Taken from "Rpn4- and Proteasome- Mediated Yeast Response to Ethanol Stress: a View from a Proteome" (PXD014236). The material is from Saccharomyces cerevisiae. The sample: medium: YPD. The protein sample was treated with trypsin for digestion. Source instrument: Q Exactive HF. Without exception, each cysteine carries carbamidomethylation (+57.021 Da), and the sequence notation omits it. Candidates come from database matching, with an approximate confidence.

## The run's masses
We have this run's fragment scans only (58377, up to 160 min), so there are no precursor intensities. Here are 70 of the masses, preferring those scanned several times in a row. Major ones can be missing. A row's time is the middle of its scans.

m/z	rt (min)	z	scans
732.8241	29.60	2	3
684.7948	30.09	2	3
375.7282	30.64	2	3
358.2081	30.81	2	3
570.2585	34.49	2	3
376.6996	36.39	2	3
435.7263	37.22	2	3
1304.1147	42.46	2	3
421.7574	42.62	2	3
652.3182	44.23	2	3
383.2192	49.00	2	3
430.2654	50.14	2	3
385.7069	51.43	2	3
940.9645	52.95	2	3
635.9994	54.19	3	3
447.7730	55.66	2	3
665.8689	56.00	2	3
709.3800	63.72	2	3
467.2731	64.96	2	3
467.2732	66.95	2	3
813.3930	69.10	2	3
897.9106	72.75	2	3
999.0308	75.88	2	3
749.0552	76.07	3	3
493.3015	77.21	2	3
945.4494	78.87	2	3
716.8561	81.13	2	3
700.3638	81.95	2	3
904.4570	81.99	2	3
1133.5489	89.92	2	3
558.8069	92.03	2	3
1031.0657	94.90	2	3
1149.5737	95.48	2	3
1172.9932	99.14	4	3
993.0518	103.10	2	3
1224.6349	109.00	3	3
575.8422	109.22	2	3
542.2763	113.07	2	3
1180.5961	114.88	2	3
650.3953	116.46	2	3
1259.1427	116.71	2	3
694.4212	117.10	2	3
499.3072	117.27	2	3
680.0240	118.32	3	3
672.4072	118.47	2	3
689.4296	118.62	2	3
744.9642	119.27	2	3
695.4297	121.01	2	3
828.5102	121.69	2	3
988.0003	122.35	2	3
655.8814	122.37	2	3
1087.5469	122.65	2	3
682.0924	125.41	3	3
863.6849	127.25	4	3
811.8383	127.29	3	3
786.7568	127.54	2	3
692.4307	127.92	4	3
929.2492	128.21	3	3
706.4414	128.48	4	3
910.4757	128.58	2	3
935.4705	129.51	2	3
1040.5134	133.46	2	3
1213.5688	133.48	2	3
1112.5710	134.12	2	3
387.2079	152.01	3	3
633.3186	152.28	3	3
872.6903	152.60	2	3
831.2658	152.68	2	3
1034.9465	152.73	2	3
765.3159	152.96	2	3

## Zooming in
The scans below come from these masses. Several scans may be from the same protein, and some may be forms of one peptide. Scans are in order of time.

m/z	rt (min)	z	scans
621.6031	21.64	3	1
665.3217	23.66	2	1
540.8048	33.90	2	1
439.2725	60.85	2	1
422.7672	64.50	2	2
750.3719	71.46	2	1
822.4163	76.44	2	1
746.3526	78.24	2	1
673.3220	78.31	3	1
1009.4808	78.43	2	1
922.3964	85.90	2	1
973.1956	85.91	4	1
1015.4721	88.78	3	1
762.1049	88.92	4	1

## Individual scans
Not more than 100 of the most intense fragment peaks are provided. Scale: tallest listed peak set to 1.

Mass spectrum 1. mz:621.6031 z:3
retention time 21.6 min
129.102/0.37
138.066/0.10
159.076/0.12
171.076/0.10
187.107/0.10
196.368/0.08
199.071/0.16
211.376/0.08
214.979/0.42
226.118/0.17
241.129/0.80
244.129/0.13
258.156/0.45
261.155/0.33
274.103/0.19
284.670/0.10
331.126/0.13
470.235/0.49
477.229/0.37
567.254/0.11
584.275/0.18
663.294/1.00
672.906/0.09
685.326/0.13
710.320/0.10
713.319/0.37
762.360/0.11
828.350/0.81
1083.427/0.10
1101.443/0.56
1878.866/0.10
Putative peptide: TRPDNEDTGDVGESENK
Reliability: 0.99
From: Nucleolar protein 4 (NOP4, P37838)
Assigned peaks:
663.294: y6
828.350: b7
241.129: b2-NH3
1101.443: b10
470.235: b4
258.156: b2
477.229: y4
129.102: y1-H2O
713.319: b6
261.155: y2
274.103: int. DTG
584.275: b5
331.126: int. SEN
685.326: a6
244.129: y2-NH3
159.076: int. TG
762.360: y7
567.254: b5-NH3
1083.427: b10-H2O

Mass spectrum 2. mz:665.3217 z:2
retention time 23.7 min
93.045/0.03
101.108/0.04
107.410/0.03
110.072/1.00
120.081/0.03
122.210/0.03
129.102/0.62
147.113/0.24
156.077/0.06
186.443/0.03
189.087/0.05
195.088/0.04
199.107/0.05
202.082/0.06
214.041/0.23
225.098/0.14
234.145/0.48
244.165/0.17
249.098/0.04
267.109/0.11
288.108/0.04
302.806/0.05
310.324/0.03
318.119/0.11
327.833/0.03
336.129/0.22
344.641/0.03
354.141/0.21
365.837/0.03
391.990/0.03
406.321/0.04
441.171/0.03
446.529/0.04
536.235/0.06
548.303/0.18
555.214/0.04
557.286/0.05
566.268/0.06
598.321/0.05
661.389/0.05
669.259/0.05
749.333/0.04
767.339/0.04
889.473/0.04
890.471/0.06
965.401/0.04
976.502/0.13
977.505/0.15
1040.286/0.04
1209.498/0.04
Putative peptide: SEHSNNLGGSLSK
Reliability: 0.99
From: rDNA transcriptional regulator POL5 (POL5, P39985)
Assigned peaks:
110.072: Imm-H
129.102: y1-H2O
234.145: y2
147.113: y1
336.129: b3-H2O
354.141: b3
548.303: y6
977.505: y10 isotope
225.098: int. HS
976.502: y10
267.109: int. EH
202.082: int. SN
669.259: b6
557.286: y11++
661.389: y7
189.087: a2
555.214: b5
965.401: b10-H2O
249.098: int. EH-H2O
101.108: Imm-K
889.473: y9
441.171: b4

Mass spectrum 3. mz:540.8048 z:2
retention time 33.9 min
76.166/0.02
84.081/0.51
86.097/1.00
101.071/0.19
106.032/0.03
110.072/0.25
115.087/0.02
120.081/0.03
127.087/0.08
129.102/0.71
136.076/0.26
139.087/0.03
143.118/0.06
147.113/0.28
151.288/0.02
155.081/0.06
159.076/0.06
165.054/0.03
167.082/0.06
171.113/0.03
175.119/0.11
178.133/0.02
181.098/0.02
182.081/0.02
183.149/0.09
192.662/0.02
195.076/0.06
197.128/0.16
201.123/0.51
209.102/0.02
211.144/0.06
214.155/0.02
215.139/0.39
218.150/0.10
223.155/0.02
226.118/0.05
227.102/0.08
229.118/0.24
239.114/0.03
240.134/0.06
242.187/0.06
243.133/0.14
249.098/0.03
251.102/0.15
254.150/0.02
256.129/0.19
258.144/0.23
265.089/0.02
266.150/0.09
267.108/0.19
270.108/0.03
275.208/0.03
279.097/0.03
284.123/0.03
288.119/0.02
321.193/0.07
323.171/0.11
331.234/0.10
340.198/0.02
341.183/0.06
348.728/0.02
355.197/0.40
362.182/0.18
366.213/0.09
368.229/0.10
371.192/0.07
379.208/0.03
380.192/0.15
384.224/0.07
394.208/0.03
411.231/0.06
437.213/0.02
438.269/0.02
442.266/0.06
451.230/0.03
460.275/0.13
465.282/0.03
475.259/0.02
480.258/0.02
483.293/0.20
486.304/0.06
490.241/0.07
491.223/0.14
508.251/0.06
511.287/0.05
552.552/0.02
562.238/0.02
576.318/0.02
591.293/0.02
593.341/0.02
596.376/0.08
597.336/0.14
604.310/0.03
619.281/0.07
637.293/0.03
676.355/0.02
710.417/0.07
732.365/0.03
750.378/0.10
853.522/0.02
Putative peptide: LEQLHELAK
Reliability: 0.99
From: rDNA transcriptional regulator POL5 (POL5, P39985)
Assigned peaks:
86.097: Imm-L/I
129.102: y1-H2O
84.081: Imm-K-NH3
201.123: y2-NH3
215.139: a2
147.113: y1
110.072: Imm-H
101.071: Imm-Q
362.182: int. LHE-H2O
380.192: int. LHE
243.133: b2
597.336: y5
460.275: y4
750.378: b6
218.150: y2
331.234: y3
710.417: y6
371.192: b3
508.251: int. EQLH
411.231: y7-NH3++
442.266: y4-H2O
451.230: int. HELA
604.310: b5-NH3
379.208: int. QLH
732.365: b6-H2O
475.259: y8-H2O++

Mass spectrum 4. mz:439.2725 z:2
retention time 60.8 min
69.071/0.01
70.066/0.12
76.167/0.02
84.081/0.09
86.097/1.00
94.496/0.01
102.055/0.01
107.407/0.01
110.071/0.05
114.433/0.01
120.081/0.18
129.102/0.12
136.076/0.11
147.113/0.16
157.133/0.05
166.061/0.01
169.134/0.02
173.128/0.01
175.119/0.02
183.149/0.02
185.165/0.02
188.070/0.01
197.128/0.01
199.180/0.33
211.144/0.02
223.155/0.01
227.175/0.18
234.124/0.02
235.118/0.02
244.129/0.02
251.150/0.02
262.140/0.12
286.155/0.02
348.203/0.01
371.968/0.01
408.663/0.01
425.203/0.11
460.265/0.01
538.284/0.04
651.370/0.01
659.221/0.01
Putative peptide: ILLIYDK
Reliability: 0.98
From: rDNA transcriptional regulator POL5 (POL5, P39985)
Assigned peaks:
86.097: Imm-L/I
199.180: a2
227.175: b2
147.113: y1
262.140: y2
129.102: y1-H2O
136.076: Imm-Y
425.203: y3
84.081: Imm-K-NH3
538.284: y4
244.129: y2-H2O
651.370: y5

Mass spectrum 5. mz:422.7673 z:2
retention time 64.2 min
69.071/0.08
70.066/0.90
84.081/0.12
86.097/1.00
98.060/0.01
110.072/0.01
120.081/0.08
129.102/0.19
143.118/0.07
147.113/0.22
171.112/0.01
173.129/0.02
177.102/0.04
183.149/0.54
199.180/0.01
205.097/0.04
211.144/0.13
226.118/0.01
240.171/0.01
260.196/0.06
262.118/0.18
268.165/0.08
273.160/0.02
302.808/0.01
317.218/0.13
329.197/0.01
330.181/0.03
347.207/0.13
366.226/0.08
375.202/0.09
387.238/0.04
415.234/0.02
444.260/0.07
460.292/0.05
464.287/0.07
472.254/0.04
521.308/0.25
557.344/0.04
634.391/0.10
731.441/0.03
Putative peptide: IPIGFGIK
Reliability: 0.99
From: Elongation factor 1-beta (EFB1, P32471)
Assigned peaks:
86.097: Imm-L/I
70.066: Imm-P
183.149: a2
521.308: y5
147.113: y1
129.102: y1-H2O
262.118: int. GFG
211.144: b2
317.218: y3
84.081: Imm-K-NH3
634.391: y6
375.202: int. IGFG
120.081: Imm-F
268.165: int. PIG
366.226: y7++
143.118: int. IG-CO
464.287: y4
260.196: y2
472.254: int. PIGFG
205.097: int. GF
177.102: int. GF-CO
731.441: y7
415.234: int. PIGF
171.112: int. IG

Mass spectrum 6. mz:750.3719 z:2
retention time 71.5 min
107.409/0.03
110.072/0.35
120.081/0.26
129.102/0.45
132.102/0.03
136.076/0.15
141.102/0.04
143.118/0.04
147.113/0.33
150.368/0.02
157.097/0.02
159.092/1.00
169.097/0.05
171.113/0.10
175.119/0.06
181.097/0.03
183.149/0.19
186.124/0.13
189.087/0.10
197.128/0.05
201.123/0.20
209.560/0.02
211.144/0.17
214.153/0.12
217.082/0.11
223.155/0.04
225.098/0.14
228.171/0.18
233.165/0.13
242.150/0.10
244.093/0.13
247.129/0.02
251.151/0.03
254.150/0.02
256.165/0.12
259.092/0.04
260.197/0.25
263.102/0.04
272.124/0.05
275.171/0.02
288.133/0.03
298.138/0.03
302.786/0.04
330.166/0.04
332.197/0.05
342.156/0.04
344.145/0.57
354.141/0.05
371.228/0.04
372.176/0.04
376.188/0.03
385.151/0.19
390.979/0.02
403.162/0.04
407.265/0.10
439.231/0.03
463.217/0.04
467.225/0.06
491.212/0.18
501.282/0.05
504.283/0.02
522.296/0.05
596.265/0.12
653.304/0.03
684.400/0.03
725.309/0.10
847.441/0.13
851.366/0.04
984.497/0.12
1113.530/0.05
Putative peptide: DTWIHSEIEELK
Reliability: 0.99
From: Structural maintenance of chromosomes protein 3 (SMC3, P47037)
Assigned peaks:
159.092: Imm-W
129.102: y1-H2O
110.072: Imm-H
147.113: y1
260.197: y2
385.151: b3-H2O
847.441: y7
984.497: y8
217.082: b2
189.087: a2
467.225: int. IHSE
354.141: int. HSE
372.176: int. EIE
371.228: y3-H2O
403.162: b3
851.366: b7-H2O
330.166: int. SEI
653.304: b5

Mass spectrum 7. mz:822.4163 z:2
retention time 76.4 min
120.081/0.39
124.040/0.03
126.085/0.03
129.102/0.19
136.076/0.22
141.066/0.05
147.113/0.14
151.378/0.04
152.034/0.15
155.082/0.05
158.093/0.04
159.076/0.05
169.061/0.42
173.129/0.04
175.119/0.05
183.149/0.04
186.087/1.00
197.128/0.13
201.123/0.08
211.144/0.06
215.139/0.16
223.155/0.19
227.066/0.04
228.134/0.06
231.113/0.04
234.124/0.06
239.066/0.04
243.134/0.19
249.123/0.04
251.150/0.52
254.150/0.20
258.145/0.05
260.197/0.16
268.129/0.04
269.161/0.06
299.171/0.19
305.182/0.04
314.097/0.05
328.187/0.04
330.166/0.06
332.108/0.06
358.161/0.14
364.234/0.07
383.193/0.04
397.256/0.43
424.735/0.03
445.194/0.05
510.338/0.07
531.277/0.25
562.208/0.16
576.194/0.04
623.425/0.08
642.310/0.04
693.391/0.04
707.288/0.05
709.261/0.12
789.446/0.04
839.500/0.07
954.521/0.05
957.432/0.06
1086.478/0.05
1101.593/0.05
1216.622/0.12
Putative peptide: GQLEDFDSELIHLK
Reliability: 0.99
From: Structural maintenance of chromosomes protein 3 (SMC3, P47037)
Assigned peaks:
186.087: b2
251.150: int. IH
397.256: y3
169.061: b2-NH3
120.081: Imm-F
129.102: y1-H2O
243.134: int. LE
299.171: b3
223.155: int. IH-CO
260.197: y2
215.139: int. LE-CO
147.113: y1
358.161: int. LED
1216.622: y10
623.425: y5
510.338: y4
364.234: int. LIH
839.500: y7
332.108: int. DSE
330.166: int. SEL
954.521: y8
1101.593: y9
445.194: int. DSEL
314.097: int. DSE-H2O
158.093: a2

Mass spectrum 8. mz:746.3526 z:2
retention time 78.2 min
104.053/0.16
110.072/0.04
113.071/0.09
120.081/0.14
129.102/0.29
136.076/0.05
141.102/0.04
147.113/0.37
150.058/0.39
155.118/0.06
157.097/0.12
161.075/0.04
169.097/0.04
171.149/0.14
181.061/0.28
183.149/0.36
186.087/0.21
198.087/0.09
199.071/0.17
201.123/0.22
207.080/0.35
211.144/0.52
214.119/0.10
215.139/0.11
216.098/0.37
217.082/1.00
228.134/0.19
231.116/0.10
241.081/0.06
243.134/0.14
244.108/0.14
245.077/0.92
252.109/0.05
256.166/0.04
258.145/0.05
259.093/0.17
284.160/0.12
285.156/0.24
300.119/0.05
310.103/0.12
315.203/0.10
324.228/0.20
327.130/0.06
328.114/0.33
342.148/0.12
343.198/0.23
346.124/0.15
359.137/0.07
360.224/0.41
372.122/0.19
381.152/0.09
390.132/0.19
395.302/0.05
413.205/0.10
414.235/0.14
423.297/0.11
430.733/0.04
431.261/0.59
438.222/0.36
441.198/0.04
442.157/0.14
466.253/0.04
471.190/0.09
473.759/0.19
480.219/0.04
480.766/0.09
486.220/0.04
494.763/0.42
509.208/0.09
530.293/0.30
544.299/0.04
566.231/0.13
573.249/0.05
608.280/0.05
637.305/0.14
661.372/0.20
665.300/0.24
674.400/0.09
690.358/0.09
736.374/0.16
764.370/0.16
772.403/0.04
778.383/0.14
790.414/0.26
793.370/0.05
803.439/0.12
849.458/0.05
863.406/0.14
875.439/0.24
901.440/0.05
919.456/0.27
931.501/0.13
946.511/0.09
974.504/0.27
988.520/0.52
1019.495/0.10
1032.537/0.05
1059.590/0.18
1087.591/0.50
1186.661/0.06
Putative peptide: DETNLEEMVANVK
Reliability: 0.99
From: Elongation factor 1-beta (EFB1, P32471)
Assigned peaks:
217.082: a2
245.077: b2
431.261: y4
360.224: y3
147.113: y1
328.114: b3-H2O
129.102: y1-H2O
919.456: y8
790.414: y7
285.156: int. VAN
343.198: y3-NH3
661.372: y6
390.132: int. EEM
372.122: int. EEM-H2O
104.053: Imm-M
346.124: b3
414.235: y4-NH3
442.157: b4-H2O
1032.537: y9
901.440: y8-H2O
573.249: b5
486.220: int. NLEE
772.403: y7-H2O

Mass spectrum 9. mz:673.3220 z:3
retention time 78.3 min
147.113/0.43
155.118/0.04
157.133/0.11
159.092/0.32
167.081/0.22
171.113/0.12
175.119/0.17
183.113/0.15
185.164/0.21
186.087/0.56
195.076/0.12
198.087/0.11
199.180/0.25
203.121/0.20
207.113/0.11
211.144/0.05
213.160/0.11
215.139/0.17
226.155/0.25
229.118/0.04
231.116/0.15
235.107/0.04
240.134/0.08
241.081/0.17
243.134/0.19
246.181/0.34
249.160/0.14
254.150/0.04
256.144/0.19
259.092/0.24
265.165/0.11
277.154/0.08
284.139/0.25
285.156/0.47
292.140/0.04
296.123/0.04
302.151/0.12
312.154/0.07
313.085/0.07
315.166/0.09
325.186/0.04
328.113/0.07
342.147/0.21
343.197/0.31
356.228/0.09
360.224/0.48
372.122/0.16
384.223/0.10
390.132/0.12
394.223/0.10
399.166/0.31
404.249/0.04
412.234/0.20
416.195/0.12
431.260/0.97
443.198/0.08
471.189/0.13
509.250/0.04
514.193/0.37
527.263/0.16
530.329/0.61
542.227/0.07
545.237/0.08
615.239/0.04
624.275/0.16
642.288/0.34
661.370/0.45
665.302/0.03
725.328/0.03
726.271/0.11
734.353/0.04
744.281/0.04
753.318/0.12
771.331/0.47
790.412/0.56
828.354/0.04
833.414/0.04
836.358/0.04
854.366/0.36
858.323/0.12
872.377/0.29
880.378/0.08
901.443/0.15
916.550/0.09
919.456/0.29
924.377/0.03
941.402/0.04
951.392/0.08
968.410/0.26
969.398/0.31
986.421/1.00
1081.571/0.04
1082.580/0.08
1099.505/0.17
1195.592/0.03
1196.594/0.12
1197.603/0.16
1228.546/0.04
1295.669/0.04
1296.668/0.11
Against scan 8, this peptide measures about 526.25 Da heavier. Shared peaks include that scan's y1, y3, y4, y6, y7 and y8. Shifted by that mass: scan 8's b2 to 771.331 (b6 here), b3 to 872.377 (b7 here), b5 to 1099.505 (b9 here).
Putative peptide: KPWDDETNLEEMVANVK
Reliability: 0.99
From: Elongation factor 1-beta (EFB1, P32471)
Assigned peaks:
986.421: b8
431.260: y4
530.329: y5
186.087: int. AN
790.412: y7
360.224: y3
285.156: int. VAN
771.331: b6
661.370: y6
147.113: y1
514.193: int. PWDD
854.366: b7-H2O
246.181: y2
642.288: b5
159.092: Imm-W
969.398: b8-NH3
343.197: y3-NH3
399.166: int. PWD
919.456: y8
872.377: b7
968.410: b8-H2O
284.139: int. PW
226.155: b2
259.092: int. EE
203.121: int. MV-CO
412.234: b3
256.144: int. PW-CO
243.134: int. LE
215.139: int. LE-CO
1099.505: b9
241.081: int. EE-H2O
624.275: b5-H2O
372.122: int. EEM-H2O
527.263: b4
901.443: y8-H2O
231.116: int. MV
416.195: int. MVAN
171.113: int. VA
302.151: int. MVA
753.318: b6-H2O
390.132: int. EEM
384.223: int. VANV
394.223: b3-H2O
744.281: int. PWDDET
1228.546: b10
509.250: b4-H2O

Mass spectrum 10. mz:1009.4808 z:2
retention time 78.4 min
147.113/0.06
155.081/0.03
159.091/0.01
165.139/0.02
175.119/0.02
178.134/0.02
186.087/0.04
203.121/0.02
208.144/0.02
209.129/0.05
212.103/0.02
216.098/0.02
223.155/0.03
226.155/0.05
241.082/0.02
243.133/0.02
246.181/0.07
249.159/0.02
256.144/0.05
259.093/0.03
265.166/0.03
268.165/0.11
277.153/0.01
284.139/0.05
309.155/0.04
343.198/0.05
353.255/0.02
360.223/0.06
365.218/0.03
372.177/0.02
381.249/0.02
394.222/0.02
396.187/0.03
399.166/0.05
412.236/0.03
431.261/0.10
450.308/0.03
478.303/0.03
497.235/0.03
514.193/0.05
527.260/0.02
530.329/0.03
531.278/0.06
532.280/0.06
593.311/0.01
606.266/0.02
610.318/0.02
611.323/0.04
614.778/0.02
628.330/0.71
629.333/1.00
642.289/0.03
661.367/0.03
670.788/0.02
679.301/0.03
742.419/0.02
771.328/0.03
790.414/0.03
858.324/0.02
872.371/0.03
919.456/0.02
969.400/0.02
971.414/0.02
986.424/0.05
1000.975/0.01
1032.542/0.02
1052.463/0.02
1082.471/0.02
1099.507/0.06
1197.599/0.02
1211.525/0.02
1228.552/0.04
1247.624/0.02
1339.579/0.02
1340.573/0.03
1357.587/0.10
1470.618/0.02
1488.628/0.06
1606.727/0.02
The same neutral mass as scan 9, at another charge and at about the same time. Recurring here: scan 9's y1, y2, y3, y4, y5, y6, y7 and y8.
Putative peptide: KPWDDETNLEEMVANVK
Reliability: 0.99
From: Elongation factor 1-beta (EFB1, P32471)
Assigned peaks:
1357.587: b11
431.261: y4
246.181: y2
147.113: y1
360.223: y3
1099.507: b9
1488.628: b12
986.424: b8
343.198: y3-NH3
399.166: int. PWD
514.193: int. PWDD
209.129: b2-NH3
226.155: b2
1228.552: b10
679.301: b11++
790.414: y7
412.236: b3
771.328: b6
642.289: b5
530.329: y5
661.367: y6
872.371: b7
1340.573: b11-NH3
614.778: b10++
1339.579: b11-H2O
606.266: b10-NH3++
527.260: b4
919.456: y8
1211.525: b10-NH3
670.788: b11-NH3++
1082.471: b9-NH3
372.177: int. LEE
208.144: b2-H2O
394.222: b3-H2O
1606.727: y14
969.400: b8-NH3
1470.618: b12-H2O
1032.542: y9
1247.624: y11
1000.975: parent-NH3++
159.091: Imm-W

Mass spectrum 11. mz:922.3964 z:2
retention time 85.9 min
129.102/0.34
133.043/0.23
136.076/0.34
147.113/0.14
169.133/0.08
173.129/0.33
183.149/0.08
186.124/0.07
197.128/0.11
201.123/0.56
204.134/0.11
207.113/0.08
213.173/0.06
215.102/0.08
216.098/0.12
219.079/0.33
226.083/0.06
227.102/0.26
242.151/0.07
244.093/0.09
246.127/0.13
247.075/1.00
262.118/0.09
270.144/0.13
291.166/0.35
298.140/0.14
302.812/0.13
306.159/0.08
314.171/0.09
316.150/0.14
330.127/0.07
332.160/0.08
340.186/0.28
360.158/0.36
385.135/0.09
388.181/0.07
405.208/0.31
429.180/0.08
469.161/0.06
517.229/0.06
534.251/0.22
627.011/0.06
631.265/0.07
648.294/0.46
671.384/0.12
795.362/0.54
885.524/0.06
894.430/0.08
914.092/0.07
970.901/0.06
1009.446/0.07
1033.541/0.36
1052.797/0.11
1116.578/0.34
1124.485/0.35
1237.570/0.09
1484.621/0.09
Putative peptide: MDISCIDDVFNENSGK
Reliability: 0.99
From: Uridine nucleosidase (URH1, Q04179)
Assigned peaks:
247.075: b2
201.123: int. IS
795.362: y7
648.294: y6
360.158: b3
291.166: y3
1124.485: y10
129.102: y1-H2O
173.129: int. IS-CO
219.079: a2
405.208: y4
133.043: Imm-C(cam)
534.251: y5
147.113: y1
298.140: int. DIS-H2O
316.150: int. DIS
216.098: int. NE-CO
204.134: y2
244.093: int. NE
1237.570: y11
262.118: int. FN
1484.621: y13
894.430: y8
215.102: int. DV
429.180: b4-H2O
332.160: a3
631.265: y6-NH3
186.124: y2-H2O
388.181: y4-NH3
330.127: int. DDV
226.083: int. NE-H2O
517.229: y5-NH3

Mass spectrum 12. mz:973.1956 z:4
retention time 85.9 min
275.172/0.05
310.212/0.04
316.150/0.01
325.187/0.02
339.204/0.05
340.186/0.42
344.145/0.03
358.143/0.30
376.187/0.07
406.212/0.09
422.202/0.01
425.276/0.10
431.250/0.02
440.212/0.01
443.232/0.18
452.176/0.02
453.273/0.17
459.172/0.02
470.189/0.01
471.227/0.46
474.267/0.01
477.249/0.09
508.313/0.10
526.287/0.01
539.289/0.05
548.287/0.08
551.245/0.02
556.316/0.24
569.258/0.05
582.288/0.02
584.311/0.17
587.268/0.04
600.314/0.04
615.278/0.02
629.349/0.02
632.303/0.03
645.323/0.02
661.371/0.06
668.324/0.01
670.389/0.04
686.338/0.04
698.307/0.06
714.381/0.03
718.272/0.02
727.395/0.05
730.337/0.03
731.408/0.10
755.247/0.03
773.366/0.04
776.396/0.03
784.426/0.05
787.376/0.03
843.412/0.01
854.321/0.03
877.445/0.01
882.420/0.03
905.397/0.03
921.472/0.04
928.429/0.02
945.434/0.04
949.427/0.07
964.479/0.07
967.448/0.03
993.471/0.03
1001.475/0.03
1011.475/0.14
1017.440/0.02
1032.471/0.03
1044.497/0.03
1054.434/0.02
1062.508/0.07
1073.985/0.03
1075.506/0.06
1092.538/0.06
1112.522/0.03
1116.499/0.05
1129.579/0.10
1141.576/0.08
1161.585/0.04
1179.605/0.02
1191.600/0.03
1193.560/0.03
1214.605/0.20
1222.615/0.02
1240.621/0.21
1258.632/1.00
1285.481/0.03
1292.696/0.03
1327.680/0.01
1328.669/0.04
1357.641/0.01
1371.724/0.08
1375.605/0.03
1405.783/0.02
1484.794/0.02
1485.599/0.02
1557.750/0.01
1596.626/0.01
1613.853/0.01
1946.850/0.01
Putative peptide: CVVEDDKVSLDDLQQSIEEDEDHVQSTDIAAMQK
Reliability: 0.90
From: Elongation factor 1-beta (EFB1, P32471)
Assigned peaks:
406.212: y3
477.249: y4
548.287: y5
964.479: y9
1092.538: y10
661.371: y6
1075.506: y10-NH3
275.172: y2
945.434: b8
1328.669: y12
776.396: y7
1375.605: b12
1191.600: y11
1032.471: b9
718.272: b6
877.445: y8

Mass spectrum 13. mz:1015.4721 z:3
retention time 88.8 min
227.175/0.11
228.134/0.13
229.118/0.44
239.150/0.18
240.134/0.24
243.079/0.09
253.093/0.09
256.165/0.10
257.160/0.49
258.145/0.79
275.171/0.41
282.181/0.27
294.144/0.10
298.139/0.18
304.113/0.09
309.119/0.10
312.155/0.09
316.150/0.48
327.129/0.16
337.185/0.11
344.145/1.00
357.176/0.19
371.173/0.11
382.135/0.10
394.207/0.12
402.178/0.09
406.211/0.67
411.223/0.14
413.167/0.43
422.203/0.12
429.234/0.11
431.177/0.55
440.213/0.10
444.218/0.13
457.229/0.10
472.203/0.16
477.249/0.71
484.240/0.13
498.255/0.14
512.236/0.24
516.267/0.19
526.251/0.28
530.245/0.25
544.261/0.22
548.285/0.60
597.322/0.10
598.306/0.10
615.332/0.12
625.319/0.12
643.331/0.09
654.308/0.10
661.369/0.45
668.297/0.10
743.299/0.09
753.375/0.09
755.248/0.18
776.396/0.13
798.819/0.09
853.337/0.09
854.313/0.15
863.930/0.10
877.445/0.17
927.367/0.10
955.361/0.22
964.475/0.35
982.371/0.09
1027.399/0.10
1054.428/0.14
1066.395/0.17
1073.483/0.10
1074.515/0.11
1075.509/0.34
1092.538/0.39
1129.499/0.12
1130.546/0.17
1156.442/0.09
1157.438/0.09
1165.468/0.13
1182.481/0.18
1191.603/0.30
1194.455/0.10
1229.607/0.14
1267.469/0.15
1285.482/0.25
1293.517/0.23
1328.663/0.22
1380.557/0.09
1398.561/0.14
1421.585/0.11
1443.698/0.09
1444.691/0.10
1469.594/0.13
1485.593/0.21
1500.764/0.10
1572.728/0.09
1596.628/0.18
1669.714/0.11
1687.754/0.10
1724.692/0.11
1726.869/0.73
Against scan 12, this peptide measures about 845.36 Da lighter. The peaks in common include scan 12's y5, y6, y7, y8, y9, y10, y11 and y12. Shifted by that mass: that scan's b12 to 530.245 (b5 here).
Putative peptide: VSLDDLQQSIEEDEDHVQSTDIAAMQK
Reliability: 0.99
From: Elongation factor 1-beta (EFB1, P32471)
Assigned peaks:
344.145: int. LDD
258.145: y2-NH3
477.249: y4
406.211: y3
548.285: y5
431.177: int. SLDD
257.160: y2-H2O
316.150: int. SLD
661.369: y6
275.171: y2
1092.538: y10
964.475: y9
1075.509: y10-NH3
1191.603: y11
282.181: b3-H2O
530.245: b5
512.236: b5-H2O
1328.663: y12
357.176: int. DLQ
298.139: int. SLD-H2O
877.445: y8
472.203: int. DDLQ
776.396: y7
625.319: b6-H2O
615.332: a6
1074.515: y10-H2O
382.135: int. EDH
1444.691: y13 isotope
1073.483: y19++
457.229: int. LDDL
1687.754: y15
256.165: int. IAA
1443.698: y13
1572.728: y14
753.375: b7-H2O
304.113: int. STD
402.178: int. AAMQ
643.331: b6

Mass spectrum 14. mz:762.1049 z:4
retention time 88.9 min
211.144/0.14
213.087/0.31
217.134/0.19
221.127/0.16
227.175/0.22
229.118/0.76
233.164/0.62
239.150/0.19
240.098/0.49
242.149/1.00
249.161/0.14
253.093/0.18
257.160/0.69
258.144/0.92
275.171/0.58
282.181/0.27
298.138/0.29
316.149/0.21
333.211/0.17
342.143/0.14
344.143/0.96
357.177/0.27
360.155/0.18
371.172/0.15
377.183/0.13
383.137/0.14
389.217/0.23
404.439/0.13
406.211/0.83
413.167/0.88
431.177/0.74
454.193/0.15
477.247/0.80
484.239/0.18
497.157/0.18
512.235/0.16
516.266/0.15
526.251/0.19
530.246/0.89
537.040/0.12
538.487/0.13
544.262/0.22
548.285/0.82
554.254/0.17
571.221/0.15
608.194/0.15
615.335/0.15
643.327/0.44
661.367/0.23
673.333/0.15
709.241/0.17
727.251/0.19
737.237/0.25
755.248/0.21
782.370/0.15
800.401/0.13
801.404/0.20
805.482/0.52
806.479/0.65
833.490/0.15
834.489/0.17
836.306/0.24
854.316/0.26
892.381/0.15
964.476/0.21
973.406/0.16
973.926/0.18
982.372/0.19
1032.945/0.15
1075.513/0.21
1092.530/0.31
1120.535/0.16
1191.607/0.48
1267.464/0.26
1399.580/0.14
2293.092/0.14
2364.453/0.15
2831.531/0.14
Putative peptide: VSLDDLQQSIEEDEDHVQSTDIAAMQK isolated at M+1
Reliability: 0.90
From: Elongation factor 1-beta (EFB1, P32471)
Assigned peaks:
344.143: int. LDD
258.144: y2-NH3
530.246: b5
406.211: y3
548.285: y5
477.247: y4
431.177: int. SLDD
257.160: y2-H2O
275.171: y2
1191.607: y11
643.327: b6
1092.530: y10
298.138: int. SLD-H2O
282.181: b3-H2O
357.177: int. DLQ
661.367: y6
964.476: y9
1075.513: y10-NH3
316.149: int. SLD
512.235: b5-H2O
615.335: a6

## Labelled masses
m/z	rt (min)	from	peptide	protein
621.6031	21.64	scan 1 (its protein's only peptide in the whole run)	TRPDNEDTGDVGESENK	NOP4 (rests on one peptide)
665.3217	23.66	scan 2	SEHSNNLGGSLSK	POL5
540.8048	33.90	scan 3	LEQLHELAK	POL5
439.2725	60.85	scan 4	ILLIYDK	POL5
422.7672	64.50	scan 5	IPIGFGIK	EFB1
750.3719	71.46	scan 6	DTWIHSEIEELK	SMC3
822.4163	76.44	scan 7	GQLEDFDSELIHLK	SMC3
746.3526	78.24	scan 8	DETNLEEMVANVK	EFB1
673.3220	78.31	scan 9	KPWDDETNLEEMVANVK	EFB1
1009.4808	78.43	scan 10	KPWDDETNLEEMVANVK	EFB1
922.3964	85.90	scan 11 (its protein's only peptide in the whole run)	MDISCIDDVFNENSGK	URH1 (rests on one peptide)
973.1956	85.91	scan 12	CVVEDDKVSLDDLQQSIEEDEDHVQSTDIAAMQK	EFB1
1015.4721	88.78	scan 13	VSLDDLQQSIEEDEDHVQSTDIAAMQK	EFB1
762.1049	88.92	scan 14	VSLDDLQQSIEEDEDHVQSTDIAAMQK isolated at M+1	EFB1

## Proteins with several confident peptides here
- Scans 2, 3 and 4: 3 peptides of rDNA transcriptional regulator POL5 (POL5, P39985). These scans cover residues 200-206, 522-530 and 871-883 of its 1022 residues.
- Scans 5, 8, 9, 10, 12, 13 and 14: 5 peptides of Elongation factor 1-beta (EFB1, P32471). These scans cover residues 128-144, 159-166 and 172-205 of its 206 residues.
- Scans 6 and 7: 2 peptides of Structural maintenance of chromosomes protein 3 (SMC3, P47037). These scans cover residues 400-411 and 456-469 of its 1230 residues.